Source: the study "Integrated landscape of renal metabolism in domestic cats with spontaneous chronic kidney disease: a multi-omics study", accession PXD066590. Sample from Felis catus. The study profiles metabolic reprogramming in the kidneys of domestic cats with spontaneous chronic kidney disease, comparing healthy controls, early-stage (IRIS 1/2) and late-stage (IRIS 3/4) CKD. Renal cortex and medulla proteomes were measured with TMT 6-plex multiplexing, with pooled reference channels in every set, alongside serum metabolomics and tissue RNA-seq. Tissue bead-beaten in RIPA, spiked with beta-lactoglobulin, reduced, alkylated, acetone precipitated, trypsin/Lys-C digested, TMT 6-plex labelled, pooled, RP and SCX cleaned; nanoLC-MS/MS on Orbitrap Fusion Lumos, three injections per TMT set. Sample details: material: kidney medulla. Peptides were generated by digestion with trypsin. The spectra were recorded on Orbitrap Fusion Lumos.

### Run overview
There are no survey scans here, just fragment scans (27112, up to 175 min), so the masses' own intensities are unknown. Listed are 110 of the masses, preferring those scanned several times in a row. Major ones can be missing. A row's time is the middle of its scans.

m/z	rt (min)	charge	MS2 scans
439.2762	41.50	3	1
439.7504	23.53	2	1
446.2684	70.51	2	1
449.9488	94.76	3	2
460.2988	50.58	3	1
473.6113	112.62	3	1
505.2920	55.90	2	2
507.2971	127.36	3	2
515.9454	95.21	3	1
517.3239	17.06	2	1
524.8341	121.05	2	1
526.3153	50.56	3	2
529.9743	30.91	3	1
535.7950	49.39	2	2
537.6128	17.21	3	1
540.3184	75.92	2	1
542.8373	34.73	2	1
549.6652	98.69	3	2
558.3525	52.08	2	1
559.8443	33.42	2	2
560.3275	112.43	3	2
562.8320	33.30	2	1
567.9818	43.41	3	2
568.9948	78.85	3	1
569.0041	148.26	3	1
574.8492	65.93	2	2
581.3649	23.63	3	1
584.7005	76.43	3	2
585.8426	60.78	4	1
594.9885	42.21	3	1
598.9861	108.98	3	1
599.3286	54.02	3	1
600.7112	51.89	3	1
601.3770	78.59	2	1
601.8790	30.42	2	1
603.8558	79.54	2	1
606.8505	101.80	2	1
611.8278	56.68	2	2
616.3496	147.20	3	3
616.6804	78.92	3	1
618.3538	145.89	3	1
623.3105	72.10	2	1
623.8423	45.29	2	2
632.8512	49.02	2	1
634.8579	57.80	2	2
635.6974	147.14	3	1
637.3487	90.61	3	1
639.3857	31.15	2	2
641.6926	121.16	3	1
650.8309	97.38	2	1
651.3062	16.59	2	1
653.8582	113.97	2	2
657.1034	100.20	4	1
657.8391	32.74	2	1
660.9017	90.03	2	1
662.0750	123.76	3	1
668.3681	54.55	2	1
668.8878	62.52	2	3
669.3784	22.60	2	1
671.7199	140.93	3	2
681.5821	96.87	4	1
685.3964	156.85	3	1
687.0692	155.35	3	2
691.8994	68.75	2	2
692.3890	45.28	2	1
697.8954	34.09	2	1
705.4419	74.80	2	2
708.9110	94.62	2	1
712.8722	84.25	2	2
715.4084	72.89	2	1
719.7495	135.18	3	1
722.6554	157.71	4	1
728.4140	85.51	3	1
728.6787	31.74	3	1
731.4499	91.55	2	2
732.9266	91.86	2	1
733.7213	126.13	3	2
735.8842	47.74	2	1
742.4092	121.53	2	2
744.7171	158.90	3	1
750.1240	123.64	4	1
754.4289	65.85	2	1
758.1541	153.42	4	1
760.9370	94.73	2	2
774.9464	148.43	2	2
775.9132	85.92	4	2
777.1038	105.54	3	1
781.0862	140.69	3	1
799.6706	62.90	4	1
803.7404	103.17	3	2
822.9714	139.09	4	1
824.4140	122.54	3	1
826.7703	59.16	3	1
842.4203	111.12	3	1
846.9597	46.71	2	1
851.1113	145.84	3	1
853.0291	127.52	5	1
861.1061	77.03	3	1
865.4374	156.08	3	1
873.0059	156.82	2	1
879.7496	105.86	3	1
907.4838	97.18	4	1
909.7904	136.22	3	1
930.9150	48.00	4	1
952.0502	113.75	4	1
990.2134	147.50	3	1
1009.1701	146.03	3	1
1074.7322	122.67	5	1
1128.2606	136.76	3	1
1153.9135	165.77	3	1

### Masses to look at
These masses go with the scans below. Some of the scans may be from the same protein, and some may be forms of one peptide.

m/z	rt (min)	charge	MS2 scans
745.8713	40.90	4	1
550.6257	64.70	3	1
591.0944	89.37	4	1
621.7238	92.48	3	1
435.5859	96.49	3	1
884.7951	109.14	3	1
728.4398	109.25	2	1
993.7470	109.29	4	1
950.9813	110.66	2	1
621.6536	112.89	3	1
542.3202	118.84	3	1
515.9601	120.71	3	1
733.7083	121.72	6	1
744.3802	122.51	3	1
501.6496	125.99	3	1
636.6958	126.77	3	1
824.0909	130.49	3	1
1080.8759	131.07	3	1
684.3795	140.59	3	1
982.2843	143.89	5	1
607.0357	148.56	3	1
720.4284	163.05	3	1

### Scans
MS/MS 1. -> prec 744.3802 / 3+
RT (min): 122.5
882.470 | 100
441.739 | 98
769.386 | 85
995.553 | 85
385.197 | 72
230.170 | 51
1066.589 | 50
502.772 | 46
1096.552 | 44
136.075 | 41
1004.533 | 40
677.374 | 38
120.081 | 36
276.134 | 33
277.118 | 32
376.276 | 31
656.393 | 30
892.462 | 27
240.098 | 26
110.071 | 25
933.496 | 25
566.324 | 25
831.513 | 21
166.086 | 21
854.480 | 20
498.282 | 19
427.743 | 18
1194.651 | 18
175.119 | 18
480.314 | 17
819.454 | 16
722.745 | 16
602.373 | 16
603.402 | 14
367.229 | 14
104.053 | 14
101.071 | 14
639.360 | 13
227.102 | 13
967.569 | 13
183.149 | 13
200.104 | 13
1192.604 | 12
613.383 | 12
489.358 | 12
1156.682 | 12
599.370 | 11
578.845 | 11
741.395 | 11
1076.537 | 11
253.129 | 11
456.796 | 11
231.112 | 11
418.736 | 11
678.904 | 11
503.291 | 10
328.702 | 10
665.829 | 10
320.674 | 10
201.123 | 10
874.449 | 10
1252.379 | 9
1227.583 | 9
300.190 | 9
Shortlist:
* [TMT6plex]-LQQGYNAMGFSQGGQFLR, probability 0.99
From: Palmitoyl-protein thioesterase 1 (PPT1, A0ABI8AJ61)
Peaks accounted for: 101.07 -> immonium Q; 104.05 -> immonium M; 120.08 -> immonium F; 136.08 -> immonium Y; 175.12 -> y1+; 230.17 -> intact tag; 599.37 -> b3+; 639.36 -> b4-NH3+; 656.39 -> b4+; 677.37 -> y6+; 819.45 -> b5+; 874.45 -> y8-H2O+; 892.46 -> y8+; 933.50 -> b6+; 1004.53 -> b7+; 1096.55 -> y10+; 1192.60 -> b9+; 1227.58 -> y11+

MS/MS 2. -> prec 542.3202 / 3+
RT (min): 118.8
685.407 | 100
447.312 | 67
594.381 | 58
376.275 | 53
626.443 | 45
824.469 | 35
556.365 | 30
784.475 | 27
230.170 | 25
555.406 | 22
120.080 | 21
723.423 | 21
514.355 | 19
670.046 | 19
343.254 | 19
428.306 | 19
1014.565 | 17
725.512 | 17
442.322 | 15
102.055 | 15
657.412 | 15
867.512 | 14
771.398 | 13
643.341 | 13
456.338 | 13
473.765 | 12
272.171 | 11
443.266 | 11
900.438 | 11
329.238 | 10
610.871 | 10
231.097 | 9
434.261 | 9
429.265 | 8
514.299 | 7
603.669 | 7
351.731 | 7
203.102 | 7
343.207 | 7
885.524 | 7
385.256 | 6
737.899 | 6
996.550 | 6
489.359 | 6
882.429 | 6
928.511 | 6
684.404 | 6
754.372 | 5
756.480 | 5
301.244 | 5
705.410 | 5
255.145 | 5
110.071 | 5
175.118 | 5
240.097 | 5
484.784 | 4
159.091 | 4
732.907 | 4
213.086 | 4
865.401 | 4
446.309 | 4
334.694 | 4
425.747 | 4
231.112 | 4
Shortlist:
* [TMT6plex]-LIVAVEQEEIPR, probability 0.99
From: L-2-hydroxyglutarate dehydrogenase, mitochondrial (L2HGDH, A0ABI7WK43)
Peaks accounted for: 102.06 -> immonium E; 175.12 -> y1+; 230.17 -> intact tag; 255.15 -> y2-NH3+; 272.17 -> y2+; 343.25 -> b1+; 385.26 -> y3+; 456.34 -> b2+; 514.30 -> y4+; 555.41 -> b3+; 626.44 -> b4+; 643.34 -> y5+; 725.51 -> b5+; 754.37 -> y6-NH3+; 771.40 -> y6+; 882.43 -> y7-H2O+; 900.44 -> y7+

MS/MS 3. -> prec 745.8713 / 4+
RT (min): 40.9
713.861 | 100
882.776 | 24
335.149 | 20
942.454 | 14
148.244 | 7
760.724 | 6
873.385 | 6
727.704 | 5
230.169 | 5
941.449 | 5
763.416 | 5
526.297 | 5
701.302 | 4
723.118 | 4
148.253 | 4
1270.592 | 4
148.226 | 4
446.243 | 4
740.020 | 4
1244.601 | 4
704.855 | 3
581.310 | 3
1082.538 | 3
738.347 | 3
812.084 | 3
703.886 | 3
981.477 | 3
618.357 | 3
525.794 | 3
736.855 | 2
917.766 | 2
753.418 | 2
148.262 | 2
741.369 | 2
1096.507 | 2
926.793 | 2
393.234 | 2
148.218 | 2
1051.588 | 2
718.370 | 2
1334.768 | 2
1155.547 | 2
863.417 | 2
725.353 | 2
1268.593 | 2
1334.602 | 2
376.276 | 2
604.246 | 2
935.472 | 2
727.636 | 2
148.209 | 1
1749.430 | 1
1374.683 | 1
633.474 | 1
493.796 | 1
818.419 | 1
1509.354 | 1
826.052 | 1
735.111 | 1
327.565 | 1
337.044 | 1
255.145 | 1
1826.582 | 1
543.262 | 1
Shortlist:
* [TMT6plex]-YLAADK[TMT6plex]DGNVTC[Carbamidomethyl]EREVPGPDC[Carbamidomethyl]R, probability 0.99
From: Fascin (FSCN1, A0ABI7WIB9)
Peaks accounted for: 230.17 -> intact tag; 335.15 -> y2+; 393.23 -> b1+; 543.26 -> y9++; 604.25 -> y5+; 618.36 -> b7++; 701.30 -> y6+; 703.89 -> b9++; 727.70 -> b15+++; 740.02 -> y17+++; 741.37 -> prec-H2O++++; 753.42 -> b10++; 760.72 -> b16+++; 763.42 -> b5+; 812.08 -> b18+++; 863.42 -> y21+++; 873.39 -> y15++; 882.78 -> b20+++; 1082.54 -> b15-NH3++

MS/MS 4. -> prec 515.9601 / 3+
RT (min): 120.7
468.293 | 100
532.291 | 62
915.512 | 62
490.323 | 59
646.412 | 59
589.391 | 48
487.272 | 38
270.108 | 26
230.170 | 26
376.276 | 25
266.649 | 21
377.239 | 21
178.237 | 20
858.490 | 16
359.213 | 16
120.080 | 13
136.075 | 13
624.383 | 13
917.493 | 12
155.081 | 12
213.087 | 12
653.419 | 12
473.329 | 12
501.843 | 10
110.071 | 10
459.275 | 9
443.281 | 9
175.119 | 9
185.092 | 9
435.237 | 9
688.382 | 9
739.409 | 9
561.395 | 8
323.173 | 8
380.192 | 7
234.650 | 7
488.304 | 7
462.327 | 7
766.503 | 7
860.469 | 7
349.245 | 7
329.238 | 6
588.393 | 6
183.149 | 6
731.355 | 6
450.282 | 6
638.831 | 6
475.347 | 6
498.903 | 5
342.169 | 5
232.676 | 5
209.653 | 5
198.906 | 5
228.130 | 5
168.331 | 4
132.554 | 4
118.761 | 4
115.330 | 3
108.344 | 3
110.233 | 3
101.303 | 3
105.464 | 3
Shortlist:
* [TMT6plex]-FLVGPDGVPLM[Oxidation]R, probability 0.99
From: Glutathione peroxidase (GPX3, A0ABI7YDU6)
Peaks accounted for: 120.08 -> immonium F; 155.08 -> int. GP; 175.12 -> y1+; 185.09 -> int. PD-CO; 213.09 -> int. PD; 230.17 -> intact tag; 234.65 -> y4-CH4SO++; 266.65 -> y4++; 270.11 -> int. GPD; 349.25 -> a1+; 377.24 -> b1+; 435.24 -> y3+; 462.33 -> a2+; 468.29 -> y4-CH4SO+; 490.32 -> b2+; 532.29 -> y4+; 561.40 -> a3+; 589.39 -> b3+; 624.38 -> y6-CH4SO+; 646.41 -> b4+; 688.38 -> y6+; 739.41 -> y7-CH4SO+; 858.49 -> b6+; 915.51 -> b7+

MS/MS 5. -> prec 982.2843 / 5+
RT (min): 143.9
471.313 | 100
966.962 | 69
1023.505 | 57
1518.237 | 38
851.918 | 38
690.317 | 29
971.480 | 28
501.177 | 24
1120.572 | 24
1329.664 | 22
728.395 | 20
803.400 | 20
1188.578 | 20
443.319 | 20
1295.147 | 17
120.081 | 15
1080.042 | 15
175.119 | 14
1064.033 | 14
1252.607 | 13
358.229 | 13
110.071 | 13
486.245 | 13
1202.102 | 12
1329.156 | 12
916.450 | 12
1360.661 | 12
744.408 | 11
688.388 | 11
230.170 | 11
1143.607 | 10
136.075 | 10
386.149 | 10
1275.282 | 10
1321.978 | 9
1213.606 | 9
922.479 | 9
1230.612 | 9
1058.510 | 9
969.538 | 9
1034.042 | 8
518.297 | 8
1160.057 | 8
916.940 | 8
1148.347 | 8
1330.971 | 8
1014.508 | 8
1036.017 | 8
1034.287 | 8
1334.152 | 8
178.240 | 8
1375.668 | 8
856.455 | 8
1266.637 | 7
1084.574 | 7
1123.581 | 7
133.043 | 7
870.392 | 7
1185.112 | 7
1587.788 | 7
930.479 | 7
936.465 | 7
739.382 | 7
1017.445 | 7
Shortlist: not identified

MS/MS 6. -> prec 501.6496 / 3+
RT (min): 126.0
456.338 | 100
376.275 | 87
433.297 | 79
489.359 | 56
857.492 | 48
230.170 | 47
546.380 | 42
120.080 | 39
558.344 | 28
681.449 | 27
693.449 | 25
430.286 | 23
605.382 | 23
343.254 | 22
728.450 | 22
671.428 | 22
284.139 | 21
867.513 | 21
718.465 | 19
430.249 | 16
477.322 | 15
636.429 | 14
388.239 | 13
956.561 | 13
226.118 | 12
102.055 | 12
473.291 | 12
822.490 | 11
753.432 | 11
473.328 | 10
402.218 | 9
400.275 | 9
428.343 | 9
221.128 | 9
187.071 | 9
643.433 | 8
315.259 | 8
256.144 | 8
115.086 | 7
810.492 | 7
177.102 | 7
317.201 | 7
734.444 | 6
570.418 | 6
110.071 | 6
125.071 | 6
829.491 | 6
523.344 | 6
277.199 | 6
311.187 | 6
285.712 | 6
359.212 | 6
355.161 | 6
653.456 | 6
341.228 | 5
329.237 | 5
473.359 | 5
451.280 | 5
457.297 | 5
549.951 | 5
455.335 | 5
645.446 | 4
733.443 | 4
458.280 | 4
Shortlist:
* [TMT6plex]-LLPQEGFLK[TMT6plex], probability 0.99
From: Membrane insertase YidC/Oxa/ALB C-terminal domain-containing protein (OXA1L, A0ABI7XJ16)
Peaks accounted for: 102.06 -> immonium E; 120.08 -> immonium F; 230.17 -> intact tag; 315.26 -> a1+; 343.25 -> b1+; 355.16 -> int. PQE; 376.28 -> y1+; 428.34 -> a2+; 456.34 -> b2+; 489.36 -> y2+; 636.43 -> y3+; 653.46 -> a4+; 681.45 -> b4+; 693.45 -> y4+; 810.49 -> b5+; 822.49 -> y5+; 867.51 -> b6+

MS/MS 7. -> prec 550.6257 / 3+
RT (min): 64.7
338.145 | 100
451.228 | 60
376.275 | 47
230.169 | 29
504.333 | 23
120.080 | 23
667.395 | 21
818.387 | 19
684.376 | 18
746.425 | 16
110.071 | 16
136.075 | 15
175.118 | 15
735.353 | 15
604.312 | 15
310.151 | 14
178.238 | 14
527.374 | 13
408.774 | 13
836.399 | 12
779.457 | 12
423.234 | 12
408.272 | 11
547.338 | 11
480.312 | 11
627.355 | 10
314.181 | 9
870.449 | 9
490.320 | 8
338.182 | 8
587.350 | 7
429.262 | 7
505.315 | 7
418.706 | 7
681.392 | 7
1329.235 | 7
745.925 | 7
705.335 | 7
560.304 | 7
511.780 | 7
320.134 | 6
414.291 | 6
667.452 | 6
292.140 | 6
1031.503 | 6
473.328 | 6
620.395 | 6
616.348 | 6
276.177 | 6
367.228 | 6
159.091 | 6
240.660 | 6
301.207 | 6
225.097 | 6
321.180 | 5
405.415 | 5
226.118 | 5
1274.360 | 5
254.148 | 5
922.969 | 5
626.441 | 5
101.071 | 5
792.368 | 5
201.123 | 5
Shortlist:
* [TMT6plex]-ASSEMTFYQK[TMT6plex], probability 0.99
From: Membrane insertase YidC/Oxa/ALB C-terminal domain-containing protein (OXA1L, A0ABI7XJ16)
Peaks accounted for: 101.07 -> immonium Q; 120.08 -> immonium F; 136.08 -> immonium Y; 230.17 -> intact tag; 301.21 -> b1+; 376.28 -> y1+; 504.33 -> y2+; 604.31 -> b4+; 667.40 -> y3+; 735.35 -> b5+; 818.39 -> b6-H2O+; 836.40 -> b6+

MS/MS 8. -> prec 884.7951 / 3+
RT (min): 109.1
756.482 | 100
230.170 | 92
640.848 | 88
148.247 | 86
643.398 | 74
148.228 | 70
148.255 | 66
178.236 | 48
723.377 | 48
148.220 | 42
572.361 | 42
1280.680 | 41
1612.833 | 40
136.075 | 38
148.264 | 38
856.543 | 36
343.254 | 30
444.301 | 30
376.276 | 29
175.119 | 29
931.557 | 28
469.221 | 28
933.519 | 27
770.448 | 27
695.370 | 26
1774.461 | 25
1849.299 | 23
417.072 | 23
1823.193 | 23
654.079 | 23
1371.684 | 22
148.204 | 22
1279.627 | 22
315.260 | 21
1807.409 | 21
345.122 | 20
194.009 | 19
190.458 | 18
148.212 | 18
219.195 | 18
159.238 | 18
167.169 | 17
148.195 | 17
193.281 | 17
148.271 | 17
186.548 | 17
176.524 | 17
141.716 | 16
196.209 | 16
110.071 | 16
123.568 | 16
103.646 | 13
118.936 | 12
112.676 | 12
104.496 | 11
Shortlist:
* [TMT6plex]-LVQAEYWHDPIK[TMT6plex]EDMYR via the M+1 peak, probability 0.75
* anything else, probability 0.25
From: Palmitoyl-protein thioesterase 1 (PPT1, A0ABI8AJ61), if the peptide is right
Peaks accounted for: 110.07 -> immonium H; 136.08 -> immonium Y; 175.12 -> y1+; 230.17 -> intact tag; 315.26 -> a1+; 343.25 -> b1+; 469.22 -> y3+; 640.85 -> y8++; 770.45 -> b5+; 933.52 -> b6+; 1280.68 -> y8+; 1371.68 -> b9+

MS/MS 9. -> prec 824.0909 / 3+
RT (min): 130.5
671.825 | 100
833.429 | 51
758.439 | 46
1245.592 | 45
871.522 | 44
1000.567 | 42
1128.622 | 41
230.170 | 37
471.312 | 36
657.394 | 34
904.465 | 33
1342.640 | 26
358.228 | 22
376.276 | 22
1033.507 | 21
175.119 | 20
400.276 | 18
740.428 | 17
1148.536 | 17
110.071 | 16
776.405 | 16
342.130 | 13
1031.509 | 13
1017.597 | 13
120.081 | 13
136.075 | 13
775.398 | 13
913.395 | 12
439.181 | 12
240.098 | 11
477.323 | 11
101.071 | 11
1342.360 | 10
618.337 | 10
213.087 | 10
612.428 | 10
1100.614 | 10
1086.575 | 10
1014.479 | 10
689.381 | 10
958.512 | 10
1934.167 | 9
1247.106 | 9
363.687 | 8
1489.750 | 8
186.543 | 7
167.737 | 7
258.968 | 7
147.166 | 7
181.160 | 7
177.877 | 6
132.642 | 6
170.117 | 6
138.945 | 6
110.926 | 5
Shortlist:
* [TMT6plex]-QIWTLEQPPDEAGSAAVC[Carbamidomethyl]LR, probability 0.99
From: Fascin (FSCN1, A0ABI7WIB9)
Peaks accounted for: 101.07 -> immonium Q; 175.12 -> y1+; 213.09 -> int. PD; 230.17 -> intact tag; 342.13 -> int. PDE; 358.23 -> b1+; 439.18 -> int. PPDE; 471.31 -> b2+; 618.34 -> y5+; 657.39 -> b3+; 671.83 -> y13++; 689.38 -> y6+; 740.43 -> b4-H2O+; 758.44 -> b4+; 776.41 -> y7+; 833.43 -> y8+; 871.52 -> b5+; 904.47 -> y9+; 1000.57 -> b6+; 1033.51 -> y10+; 1128.62 -> b7+; 1148.54 -> y11+; 1245.59 -> y12+; 1342.64 -> y13+

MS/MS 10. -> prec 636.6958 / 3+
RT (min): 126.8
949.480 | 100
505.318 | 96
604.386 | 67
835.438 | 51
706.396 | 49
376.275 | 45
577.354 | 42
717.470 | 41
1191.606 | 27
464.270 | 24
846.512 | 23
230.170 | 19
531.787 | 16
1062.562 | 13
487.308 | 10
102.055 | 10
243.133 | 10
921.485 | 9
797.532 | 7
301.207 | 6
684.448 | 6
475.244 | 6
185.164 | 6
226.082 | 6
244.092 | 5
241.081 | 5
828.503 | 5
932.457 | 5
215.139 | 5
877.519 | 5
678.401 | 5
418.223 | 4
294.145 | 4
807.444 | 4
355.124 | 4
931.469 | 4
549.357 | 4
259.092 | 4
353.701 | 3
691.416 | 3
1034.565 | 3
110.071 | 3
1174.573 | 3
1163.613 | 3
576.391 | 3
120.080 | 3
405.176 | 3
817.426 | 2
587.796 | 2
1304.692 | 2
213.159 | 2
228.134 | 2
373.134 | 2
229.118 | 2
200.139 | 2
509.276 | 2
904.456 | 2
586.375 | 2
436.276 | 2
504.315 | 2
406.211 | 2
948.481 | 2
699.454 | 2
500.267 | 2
Shortlist:
* [TMT6plex]-AYIEENLELVEK[TMT6plex], probability 0.99
From: C-1-tetrahydrofolate synthase, cytoplasmic (MTHFD1, A0ABI8A560)
Peaks accounted for: 102.06 -> immonium E; 185.16 -> int. LV-CO; 200.14 -> int. NL-CO; 213.16 -> int. LV; 215.14 -> int. IE-CO; 226.08 -> int. EN-H2O; 228.13 -> int. NL; 229.12 -> int. VE; 230.17 -> intact tag; 241.08 -> int. EE-H2O; 243.13 -> int. IE; 244.09 -> int. EN; 259.09 -> int. EE; 301.21 -> b1+; 355.12 -> int. EEN-H2O; 373.13 -> int. EEN; 376.28 -> y1+; 436.28 -> a2+; 464.27 -> b2+; 487.31 -> y2-H2O+; 505.32 -> y2+; 549.36 -> a3+; 577.35 -> b3+; 586.38 -> y3-H2O+; 604.39 -> y3+; 678.40 -> a4+; 699.45 -> y4-H2O+; 706.40 -> b4+; 717.47 -> y4+; 807.44 -> a5+; 817.43 -> b5-H2O+; 828.50 -> y5-H2O+; 835.44 -> b5+; 846.51 -> y5+; 921.49 -> a6+; 931.47 -> b6-H2O+; 932.46 -> b6-NH3+; 949.48 -> b6+; 1034.57 -> a7+; 1062.56 -> b7+; 1163.61 -> a8+; 1174.57 -> b8-NH3+; 1191.61 -> b8+; 1304.69 -> b9+

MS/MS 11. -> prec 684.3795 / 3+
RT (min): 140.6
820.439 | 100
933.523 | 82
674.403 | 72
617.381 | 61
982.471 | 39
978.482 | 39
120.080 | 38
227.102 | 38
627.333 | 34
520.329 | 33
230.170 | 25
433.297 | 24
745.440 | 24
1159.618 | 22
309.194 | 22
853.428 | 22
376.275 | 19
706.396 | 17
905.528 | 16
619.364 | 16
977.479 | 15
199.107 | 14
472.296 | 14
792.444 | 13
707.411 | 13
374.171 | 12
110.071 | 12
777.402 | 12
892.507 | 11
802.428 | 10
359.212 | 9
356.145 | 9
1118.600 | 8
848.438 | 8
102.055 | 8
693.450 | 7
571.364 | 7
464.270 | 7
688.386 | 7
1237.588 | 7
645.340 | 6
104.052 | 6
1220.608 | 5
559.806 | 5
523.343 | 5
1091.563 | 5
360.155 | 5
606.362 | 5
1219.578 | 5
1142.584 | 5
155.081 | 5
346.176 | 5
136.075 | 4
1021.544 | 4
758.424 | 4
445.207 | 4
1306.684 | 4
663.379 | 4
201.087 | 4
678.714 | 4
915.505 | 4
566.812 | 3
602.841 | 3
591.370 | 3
Shortlist:
* [TMT6plex]-ELFSNLPEFAGPSGK[TMT6plex], probability 0.99
From: Methyltransferase type 11 domain-containing protein (METTL7A, A0ABI8ADC6)
Peaks accounted for: 102.06 -> immonium E; 120.08 -> immonium F; 155.08 -> int. GP; 199.11 -> int. PE-CO; 227.10 -> int. PE; 230.17 -> intact tag; 309.19 -> y4++; 359.21 -> b1+; 374.17 -> int. PEF; 376.28 -> y1+; 433.30 -> y2+; 445.21 -> int. PEFA; 472.30 -> b2+; 520.33 -> y3+; 559.81 -> y9++; 591.37 -> a3+; 617.38 -> y4+; 619.36 -> b3+; 674.40 -> y5+; 688.39 -> b4-H2O+; 706.40 -> b4+; 745.44 -> y6+; 792.44 -> a5+; 802.43 -> b5-H2O+; 820.44 -> b5+; 892.51 -> y7+; 905.53 -> a6+; 915.51 -> b6-H2O+; 933.52 -> b6+; 1021.54 -> y8+; 1118.60 -> y9+; 1142.58 -> b8-NH3+; 1159.62 -> b8+; 1306.68 -> b9+

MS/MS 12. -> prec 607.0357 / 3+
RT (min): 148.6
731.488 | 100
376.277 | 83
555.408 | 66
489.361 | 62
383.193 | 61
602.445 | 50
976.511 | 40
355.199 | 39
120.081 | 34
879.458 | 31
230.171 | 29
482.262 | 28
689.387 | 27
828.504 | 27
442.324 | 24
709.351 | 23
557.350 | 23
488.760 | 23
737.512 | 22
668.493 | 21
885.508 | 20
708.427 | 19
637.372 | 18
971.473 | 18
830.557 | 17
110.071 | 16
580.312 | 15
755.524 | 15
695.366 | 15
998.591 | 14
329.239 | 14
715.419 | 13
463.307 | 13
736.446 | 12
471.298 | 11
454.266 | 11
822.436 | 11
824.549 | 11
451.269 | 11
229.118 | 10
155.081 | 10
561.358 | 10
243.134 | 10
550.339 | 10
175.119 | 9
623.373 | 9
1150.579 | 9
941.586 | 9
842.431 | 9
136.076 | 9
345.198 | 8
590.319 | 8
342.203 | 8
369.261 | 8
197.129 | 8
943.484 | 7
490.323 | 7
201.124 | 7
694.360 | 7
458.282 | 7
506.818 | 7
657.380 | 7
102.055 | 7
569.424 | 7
Shortlist:
* [TMT6plex]-EIVSGLLAAVSSSK[TMT6plex], probability 0.90
From: ITPR-interacting domain-containing protein (ITPRID2, A0ABI7ZBL7)
Peaks accounted for: 102.06 -> immonium E; 230.17 -> intact tag; 376.28 -> y1+; 463.31 -> y2+; 550.34 -> y3+; 637.37 -> y4+; 715.42 -> b5+; 736.45 -> y5+; 828.50 -> b6+; 941.59 -> b7+
Likely interfering peptide: [TMT6plex]-LSC[Carbamidomethyl]VPVLIFANK[TMT6plex] (3+), giving 490.32 -> y2+; 561.36 -> y3+; 590.32 -> b3+; 689.39 -> b4+; 708.43 -> y4+; 885.51 -> b6+; 998.59 -> b7+

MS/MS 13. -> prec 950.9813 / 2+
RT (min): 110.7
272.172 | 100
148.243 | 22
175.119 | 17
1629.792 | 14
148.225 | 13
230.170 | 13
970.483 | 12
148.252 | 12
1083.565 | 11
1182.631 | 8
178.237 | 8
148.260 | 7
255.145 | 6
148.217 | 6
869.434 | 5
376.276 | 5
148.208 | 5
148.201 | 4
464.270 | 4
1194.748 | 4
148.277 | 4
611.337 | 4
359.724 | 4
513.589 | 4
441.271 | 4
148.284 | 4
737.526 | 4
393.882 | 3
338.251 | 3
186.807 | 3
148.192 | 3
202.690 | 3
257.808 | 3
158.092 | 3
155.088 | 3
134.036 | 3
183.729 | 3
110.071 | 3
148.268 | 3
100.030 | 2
Shortlist:
* [TMT6plex]-FSFSGNTLVSSSADPR, probability 0.99
From: Glucosidase II alpha subunit (GANAB, A0ABI8ARR4)
Peaks accounted for: 158.09 -> y1-NH3+; 175.12 -> y1+; 230.17 -> intact tag; 255.15 -> y2-NH3+; 272.17 -> y2+; 464.27 -> b2+; 611.34 -> b3+; 869.43 -> b6+; 970.48 -> b7+; 1083.57 -> b8+; 1182.63 -> b9+; 1629.79 -> b14+

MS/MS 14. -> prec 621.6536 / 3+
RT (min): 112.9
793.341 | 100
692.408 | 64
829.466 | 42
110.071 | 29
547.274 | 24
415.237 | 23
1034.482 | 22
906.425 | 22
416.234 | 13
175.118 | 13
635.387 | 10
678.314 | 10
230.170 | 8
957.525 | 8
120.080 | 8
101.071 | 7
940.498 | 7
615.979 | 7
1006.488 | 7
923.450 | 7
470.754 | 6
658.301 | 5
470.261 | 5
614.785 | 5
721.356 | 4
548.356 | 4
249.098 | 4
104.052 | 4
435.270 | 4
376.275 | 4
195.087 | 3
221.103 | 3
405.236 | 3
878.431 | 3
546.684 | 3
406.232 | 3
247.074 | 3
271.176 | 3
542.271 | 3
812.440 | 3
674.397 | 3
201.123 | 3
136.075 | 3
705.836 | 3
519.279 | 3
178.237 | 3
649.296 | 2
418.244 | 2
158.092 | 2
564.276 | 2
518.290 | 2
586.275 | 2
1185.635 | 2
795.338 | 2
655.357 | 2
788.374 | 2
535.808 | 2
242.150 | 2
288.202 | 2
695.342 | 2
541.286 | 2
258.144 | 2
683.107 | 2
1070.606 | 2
Shortlist:
* [TMT6plex]-GEMMDLQHGSLFLR, probability 0.99
From: L-lactate dehydrogenase (LDHA, A0ABI7YCM0)
Peaks accounted for: 101.07 -> immonium Q; 104.05 -> immonium M; 110.07 -> immonium H; 120.08 -> immonium F; 158.09 -> y1-NH3+; 175.12 -> y1+; 195.09 -> int. HG; 201.12 -> int. SL; 230.17 -> intact tag; 242.15 -> int. LQ; 247.07 -> int. MD; 258.14 -> int. GSL; 271.18 -> y2-NH3+; 288.20 -> y2+; 406.23 -> y7-H2O++; 415.24 -> y7++; 416.23 -> b2+; 418.24 -> y3-NH3+; 435.27 -> y3+; 470.26 -> y8-H2O++; 470.75 -> y8-NH3++; 519.28 -> a3+; 535.81 -> y9++; 547.27 -> b3+; 548.36 -> y4+; 586.28 -> b8++; 614.79 -> b9++; 615.98 -> prec-NH3+++; 635.39 -> y5+; 649.30 -> b10-H2O++; 658.30 -> b10++; 674.40 -> y6-H2O+; 678.31 -> b4+; 692.41 -> y6+; 705.84 -> b11-H2O++; 788.37 -> b12++; 793.34 -> b5+; 812.44 -> y7-NH3+; 829.47 -> y7+; 878.43 -> a6+; 906.43 -> b6+; 940.50 -> y8-NH3+; 957.53 -> y8+; 1006.49 -> a7+; 1034.48 -> b7+; 1070.61 -> y9+; 1185.64 -> y10+

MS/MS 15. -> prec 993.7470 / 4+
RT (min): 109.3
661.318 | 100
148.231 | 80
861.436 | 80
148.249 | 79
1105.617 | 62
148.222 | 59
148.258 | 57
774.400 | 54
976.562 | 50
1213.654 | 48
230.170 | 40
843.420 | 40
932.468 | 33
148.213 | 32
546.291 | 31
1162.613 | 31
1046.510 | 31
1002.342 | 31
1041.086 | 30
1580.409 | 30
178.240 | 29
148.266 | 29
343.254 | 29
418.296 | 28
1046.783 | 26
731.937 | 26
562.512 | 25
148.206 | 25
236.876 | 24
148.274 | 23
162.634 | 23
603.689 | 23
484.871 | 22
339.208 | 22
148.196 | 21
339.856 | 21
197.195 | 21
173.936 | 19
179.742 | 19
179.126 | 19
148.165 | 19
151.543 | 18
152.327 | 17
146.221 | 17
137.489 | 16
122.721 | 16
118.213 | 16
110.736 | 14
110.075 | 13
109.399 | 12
Shortlist:
* [TMT6plex]-QGMDLSANQDEETDQETFQLEIDRDTK[TMT6plex]K[TMT6plex], probability 0.90
From: Fascin (FSCN1, A0ABI7WIB9)
Peaks accounted for: 230.17 -> intact tag; 546.29 -> b3+; 661.32 -> b4+; 731.94 -> y8++; 774.40 -> b5+; 843.42 -> b6-H2O+; 861.44 -> b6+; 932.47 -> b7+; 976.56 -> y12++; 1041.09 -> y13++; 1046.51 -> b8+

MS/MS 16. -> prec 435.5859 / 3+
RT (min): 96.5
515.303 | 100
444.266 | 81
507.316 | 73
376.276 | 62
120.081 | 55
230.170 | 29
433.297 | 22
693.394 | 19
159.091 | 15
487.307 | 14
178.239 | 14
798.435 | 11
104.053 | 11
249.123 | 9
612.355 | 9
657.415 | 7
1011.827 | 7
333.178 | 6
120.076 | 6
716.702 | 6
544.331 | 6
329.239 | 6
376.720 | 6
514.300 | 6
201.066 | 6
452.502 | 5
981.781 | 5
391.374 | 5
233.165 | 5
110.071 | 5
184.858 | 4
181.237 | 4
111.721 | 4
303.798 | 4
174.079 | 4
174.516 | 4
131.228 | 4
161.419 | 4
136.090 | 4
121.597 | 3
Shortlist:
* [TMT6plex]-VDAPWMK[TMT6plex], probability 0.99
From: D-amino-acid oxidase (DAO, A0ABI8ACL7)
Peaks accounted for: 104.05 -> immonium M; 159.09 -> immonium W; 230.17 -> intact tag; 329.24 -> b1+; 376.28 -> y1+; 444.27 -> b2+; 487.31 -> a3+; 507.32 -> y2+; 515.30 -> b3+; 612.36 -> b4+; 693.39 -> y3+; 798.44 -> b5+

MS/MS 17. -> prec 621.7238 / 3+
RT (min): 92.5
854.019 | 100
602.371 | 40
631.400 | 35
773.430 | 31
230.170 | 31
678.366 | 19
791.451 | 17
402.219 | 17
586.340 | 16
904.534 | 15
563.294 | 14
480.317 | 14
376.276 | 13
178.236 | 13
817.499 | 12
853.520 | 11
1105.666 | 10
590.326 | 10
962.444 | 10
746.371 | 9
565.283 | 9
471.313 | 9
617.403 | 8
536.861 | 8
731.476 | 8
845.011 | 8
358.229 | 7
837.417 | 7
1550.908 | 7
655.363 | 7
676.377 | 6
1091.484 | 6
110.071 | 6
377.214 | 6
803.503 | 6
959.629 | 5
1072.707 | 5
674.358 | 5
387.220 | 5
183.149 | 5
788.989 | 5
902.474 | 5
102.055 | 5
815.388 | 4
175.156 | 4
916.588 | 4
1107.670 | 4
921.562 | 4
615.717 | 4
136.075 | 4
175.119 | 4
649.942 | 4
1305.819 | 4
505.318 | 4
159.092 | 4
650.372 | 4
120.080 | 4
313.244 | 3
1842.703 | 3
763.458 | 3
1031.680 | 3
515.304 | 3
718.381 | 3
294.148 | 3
Shortlist:
* [TMT6plex]-GDYLILK[TMT6plex]PEK[TMT6plex], probability 0.99
From: L-2-hydroxyglutarate dehydrogenase, mitochondrial (L2HGDH, A0ABI7WK43)
Peaks accounted for: 102.06 -> immonium E; 136.08 -> immonium Y; 230.17 -> intact tag; 376.28 -> y1+; 402.22 -> b2+; 471.31 -> y4-H2O++; 480.32 -> y4++; 505.32 -> y2+; 536.86 -> y5++; 565.28 -> b3+; 602.37 -> y3+; 615.72 -> prec-H2O+++; 631.40 -> b7++; 649.94 -> y7++; 650.37 -> a4+; 678.37 -> b4+; 731.48 -> y8++; 763.46 -> a5+; 788.99 -> y9++; 791.45 -> b5+; 904.53 -> b6+; 959.63 -> y4+; 1072.71 -> y5+

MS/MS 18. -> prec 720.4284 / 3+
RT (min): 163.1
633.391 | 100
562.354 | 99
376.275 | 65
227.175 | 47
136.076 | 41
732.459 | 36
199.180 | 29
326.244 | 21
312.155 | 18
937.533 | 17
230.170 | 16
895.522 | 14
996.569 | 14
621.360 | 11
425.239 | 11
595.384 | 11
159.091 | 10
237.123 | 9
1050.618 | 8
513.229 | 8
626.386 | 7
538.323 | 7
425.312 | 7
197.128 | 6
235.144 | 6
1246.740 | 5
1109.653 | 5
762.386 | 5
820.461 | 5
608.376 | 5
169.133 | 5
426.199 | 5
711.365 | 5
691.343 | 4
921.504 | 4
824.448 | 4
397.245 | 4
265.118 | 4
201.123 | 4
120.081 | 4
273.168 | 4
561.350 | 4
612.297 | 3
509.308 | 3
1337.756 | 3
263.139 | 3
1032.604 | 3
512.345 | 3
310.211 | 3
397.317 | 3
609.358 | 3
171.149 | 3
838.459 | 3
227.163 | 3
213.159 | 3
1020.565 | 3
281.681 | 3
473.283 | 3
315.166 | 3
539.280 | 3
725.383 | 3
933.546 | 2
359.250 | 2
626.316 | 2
Shortlist:
* LLVVSNPVDILTYVAWK[TMT6plex], probability 0.98
From: L-lactate dehydrogenase (LDHA, A0ABI7YCM0)
Peaks accounted for: 136.08 -> immonium Y; 159.09 -> immonium W; 169.13 -> int. PV-CO; 197.13 -> int. PV; 199.18 -> a2+; 213.16 -> int. LV; 227.18 -> b2+; 230.17 -> intact tag; 235.14 -> int. YV-CO; 237.12 -> int. TY-CO; 263.14 -> int. YV; 265.12 -> int. TY; 273.17 -> y2-NH3++; 281.68 -> y2++; 312.16 -> int. PVD; 326.24 -> b3+; 359.25 -> y1-NH3+; 376.28 -> y1+; 397.32 -> a4+; 425.24 -> int. PVDI; 425.31 -> b4+; 426.20 -> int. NPVD; 512.35 -> b5+; 538.32 -> int. PVDIL; 562.35 -> y2+; 608.38 -> b6-H2O+; 609.36 -> b6-NH3+; 626.39 -> b6+; 633.39 -> y3+; 732.46 -> y4+; 895.52 -> y5+; 937.53 -> b9+; 996.57 -> y6+; 1032.60 -> b10-H2O+; 1050.62 -> b10+; 1109.65 -> y7+; 1246.74 -> b12-H2O+; 1337.76 -> y9+

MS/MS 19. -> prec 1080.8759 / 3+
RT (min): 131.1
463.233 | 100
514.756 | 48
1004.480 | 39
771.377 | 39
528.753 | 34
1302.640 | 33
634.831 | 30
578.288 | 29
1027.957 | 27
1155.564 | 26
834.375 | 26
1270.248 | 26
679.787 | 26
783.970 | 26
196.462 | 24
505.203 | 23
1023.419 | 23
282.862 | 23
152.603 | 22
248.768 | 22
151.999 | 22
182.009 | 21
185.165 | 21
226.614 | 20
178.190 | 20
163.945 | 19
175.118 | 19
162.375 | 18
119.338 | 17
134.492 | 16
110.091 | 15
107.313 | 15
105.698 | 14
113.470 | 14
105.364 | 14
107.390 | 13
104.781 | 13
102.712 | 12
Shortlist:
* [TMT6plex]-SHSTEPGMVLTLGQGDVGQLGLGENVMER, probability 0.90
From: RCC1-like domain-containing protein (RCC1, A0ABI7ZWZ1)
Peaks accounted for: 175.12 -> y1+; 463.23 -> b7++; 528.75 -> b8++; 578.29 -> b9++; 634.83 -> b10++; 771.38 -> b5+; 834.38 -> y7+; 1004.48 -> y9+; 1155.56 -> b9+; 1302.64 -> y12+

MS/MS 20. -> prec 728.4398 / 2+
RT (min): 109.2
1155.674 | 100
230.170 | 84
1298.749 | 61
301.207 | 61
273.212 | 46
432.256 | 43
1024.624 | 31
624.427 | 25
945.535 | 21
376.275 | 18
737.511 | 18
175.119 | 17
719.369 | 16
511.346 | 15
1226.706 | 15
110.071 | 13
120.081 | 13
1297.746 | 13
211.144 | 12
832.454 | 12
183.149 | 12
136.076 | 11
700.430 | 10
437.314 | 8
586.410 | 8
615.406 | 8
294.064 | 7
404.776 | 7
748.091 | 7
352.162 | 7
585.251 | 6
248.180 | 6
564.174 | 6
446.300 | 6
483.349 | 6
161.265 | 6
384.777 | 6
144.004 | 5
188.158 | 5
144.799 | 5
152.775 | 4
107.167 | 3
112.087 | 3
Shortlist:
* [TMT6plex]-APILIATDVASR, probability 0.99
From: RNA helicase (DDX17, A0ABI7YED6)
Peaks accounted for: 112.09 -> immonium R-NH3; 175.12 -> y1+; 183.15 -> int. PI-CO; 211.14 -> int. PI; 230.17 -> intact tag; 273.21 -> a1+; 301.21 -> b1+; 432.26 -> y4+; 437.31 -> int. PILI; 483.35 -> a3+; 511.35 -> b3+; 624.43 -> b4+; 719.37 -> y7+; 737.51 -> b5+; 832.45 -> y8+; 945.54 -> y9+; 1024.62 -> b8+; 1155.67 -> y11+

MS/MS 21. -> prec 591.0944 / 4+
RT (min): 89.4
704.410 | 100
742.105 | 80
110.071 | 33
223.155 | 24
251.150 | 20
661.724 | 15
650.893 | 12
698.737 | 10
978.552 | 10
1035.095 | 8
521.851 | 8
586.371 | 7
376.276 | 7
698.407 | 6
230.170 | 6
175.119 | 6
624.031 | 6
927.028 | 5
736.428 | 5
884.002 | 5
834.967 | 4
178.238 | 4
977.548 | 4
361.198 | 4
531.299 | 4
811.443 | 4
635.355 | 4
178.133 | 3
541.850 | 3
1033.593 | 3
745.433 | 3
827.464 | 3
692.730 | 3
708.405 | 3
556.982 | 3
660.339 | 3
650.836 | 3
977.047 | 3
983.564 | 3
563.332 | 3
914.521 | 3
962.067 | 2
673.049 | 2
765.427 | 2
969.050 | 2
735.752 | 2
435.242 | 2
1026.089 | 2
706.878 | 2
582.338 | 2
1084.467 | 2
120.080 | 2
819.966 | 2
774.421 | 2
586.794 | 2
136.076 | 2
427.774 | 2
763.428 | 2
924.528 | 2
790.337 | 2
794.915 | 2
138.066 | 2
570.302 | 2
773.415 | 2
Shortlist:
* HLQLAIRNDEELNK[TMT6plex]LLGR, probability 0.99
From: Histone H2A (A0ABI7XWY6)
Peaks accounted for: 110.07 -> immonium H; 175.12 -> y1+; 223.16 -> a2+; 230.17 -> intact tag; 251.15 -> b2+; 361.20 -> b3-H2O+; 521.85 -> y7++; 531.30 -> b9++; 563.33 -> b5+; 586.37 -> y8++; 624.03 -> y14+++; 635.36 -> b14+++; 650.89 -> y9++; 660.34 -> b11++; 661.72 -> y15+++; 673.05 -> b15+++; 704.41 -> y16+++; 708.41 -> y10++; 742.11 -> y17+++; 765.43 -> y11++; 834.97 -> y12-NH3++; 927.03 -> y14-NH3++; 983.56 -> y15-NH3++

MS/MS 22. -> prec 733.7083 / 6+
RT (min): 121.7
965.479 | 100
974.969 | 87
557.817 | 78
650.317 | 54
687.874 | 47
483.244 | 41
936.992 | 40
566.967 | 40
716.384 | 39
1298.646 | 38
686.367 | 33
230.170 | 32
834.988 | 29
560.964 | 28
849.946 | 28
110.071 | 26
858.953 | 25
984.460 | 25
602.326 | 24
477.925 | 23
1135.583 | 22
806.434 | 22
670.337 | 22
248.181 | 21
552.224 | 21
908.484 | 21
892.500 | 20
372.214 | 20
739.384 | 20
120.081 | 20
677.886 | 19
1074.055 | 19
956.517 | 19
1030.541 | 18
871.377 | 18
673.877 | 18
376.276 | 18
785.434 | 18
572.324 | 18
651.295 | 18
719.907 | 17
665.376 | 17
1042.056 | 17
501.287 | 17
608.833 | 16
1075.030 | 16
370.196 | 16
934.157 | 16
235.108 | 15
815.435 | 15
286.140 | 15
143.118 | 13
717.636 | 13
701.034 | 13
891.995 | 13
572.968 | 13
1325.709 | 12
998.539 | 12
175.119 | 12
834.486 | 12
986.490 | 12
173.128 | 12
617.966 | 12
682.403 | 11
Shortlist:
* [TMT6plex]-THSDSK[TMT6plex]PYGPTSVGLDFSLPGMEHVYGIPEHAENLR via the M+1 peak, probability 0.99
From: Glucosidase II alpha subunit (GANAB, A0ABI8ARR4)
Peaks accounted for: 110.07 -> immonium H; 120.08 -> immonium F; 175.12 -> y1+; 230.17 -> intact tag; 235.11 -> int. FS; 286.14 -> int. PTS; 370.20 -> y6++; 372.21 -> b6+++; 477.93 -> b9+++; 483.24 -> y8++; 552.22 -> int. PGMEH; 557.82 -> b6++; 572.97 -> b12+++; 602.33 -> y5+; 617.97 -> y16+++; 650.32 -> y17+++; 651.30 -> int. PGMEHV; 670.34 -> b4+; 687.87 -> b8++; 701.03 -> b16+++; 716.38 -> b9++; 739.38 -> y6+; 806.43 -> b11-H2O++; 815.44 -> b11++; 849.95 -> b12-H2O++; 858.95 -> b12++; 908.48 -> b13++; 936.99 -> b14++; 965.48 -> y8+; 974.97 -> y17++; 1042.06 -> b16-H2O++; 1075.03 -> y19++; 1135.58 -> y10+; 1298.65 -> y11+

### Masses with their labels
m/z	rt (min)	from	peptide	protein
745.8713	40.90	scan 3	[TMT6plex]-YLAADK[TMT6plex]DGNVTC[Carbamidomethyl]EREVPGPDC[Carbamidomethyl]R	FSCN1
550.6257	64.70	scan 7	[TMT6plex]-ASSEMTFYQK[TMT6plex]	OXA1L
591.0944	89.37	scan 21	HLQLAIRNDEELNK[TMT6plex]LLGR	Histone H2A (A0ABI7XWY6)
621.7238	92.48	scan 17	[TMT6plex]-GDYLILK[TMT6plex]PEK[TMT6plex]	L2HGDH
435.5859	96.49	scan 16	[TMT6plex]-VDAPWMK[TMT6plex]	DAO
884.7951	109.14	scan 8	[TMT6plex]-LVQAEYWHDPIK[TMT6plex]EDMYR via the M+1 peak (uncertain)	PPT1, if the peptide is right
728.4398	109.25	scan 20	[TMT6plex]-APILIATDVASR	DDX17
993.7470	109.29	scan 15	[TMT6plex]-QGMDLSANQDEETDQETFQLEIDRDTK[TMT6plex]K[TMT6plex]	FSCN1
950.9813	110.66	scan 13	[TMT6plex]-FSFSGNTLVSSSADPR	GANAB
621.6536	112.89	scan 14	[TMT6plex]-GEMMDLQHGSLFLR	LDHA
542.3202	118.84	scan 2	[TMT6plex]-LIVAVEQEEIPR	L2HGDH
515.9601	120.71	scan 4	[TMT6plex]-FLVGPDGVPLM[Oxidation]R	GPX3
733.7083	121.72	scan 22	[TMT6plex]-THSDSK[TMT6plex]PYGPTSVGLDFSLPGMEHVYGIPEHAENLR via the M+1 peak	GANAB
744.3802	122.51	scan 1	[TMT6plex]-LQQGYNAMGFSQGGQFLR	PPT1
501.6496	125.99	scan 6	[TMT6plex]-LLPQEGFLK[TMT6plex]	OXA1L
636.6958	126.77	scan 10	[TMT6plex]-AYIEENLELVEK[TMT6plex]	MTHFD1
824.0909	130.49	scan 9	[TMT6plex]-QIWTLEQPPDEAGSAAVC[Carbamidomethyl]LR	FSCN1
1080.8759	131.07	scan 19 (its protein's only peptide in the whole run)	[TMT6plex]-SHSTEPGMVLTLGQGDVGQLGLGENVMER	RCC1 (rests on one peptide)
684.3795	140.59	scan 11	[TMT6plex]-ELFSNLPEFAGPSGK[TMT6plex]	METTL7A
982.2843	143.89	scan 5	unlabelled	-
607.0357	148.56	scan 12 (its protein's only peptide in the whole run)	[TMT6plex]-EIVSGLLAAVSSSK[TMT6plex]	ITPRID2 (rests on one peptide)
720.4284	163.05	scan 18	LLVVSNPVDILTYVAWK[TMT6plex]	LDHA

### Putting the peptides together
- Scans 2 and 17: 2 peptides of L-2-hydroxyglutarate dehydrogenase, mitochondrial (L2HGDH, A0ABI7WK43). These scans cover residues 143-154 and 289-298 of its 469 residues.
- Scans 3, 9 and 15: 3 peptides of Fascin (FSCN1, A0ABI7WIB9). These scans cover residues 44-63, 69-90 and 253-280 of its 469 residues.
- Scans 6 and 7: 2 peptides of Membrane insertase YidC/Oxa/ALB C-terminal domain-containing protein (OXA1L, A0ABI7XJ16). These scans cover residues 198-207 and 355-363 of its 436 residues.
- Scans 13 and 22: 2 peptides of Glucosidase II alpha subunit (GANAB, A0ABI8ARR4). These scans cover residues 232-267 and 865-880 of its 944 residues.
- Scans 14 and 18: 2 peptides of L-lactate dehydrogenase (LDHA, A0ABI7YCM0). These scans cover residues 89-102 and 162-178 of its 361 residues.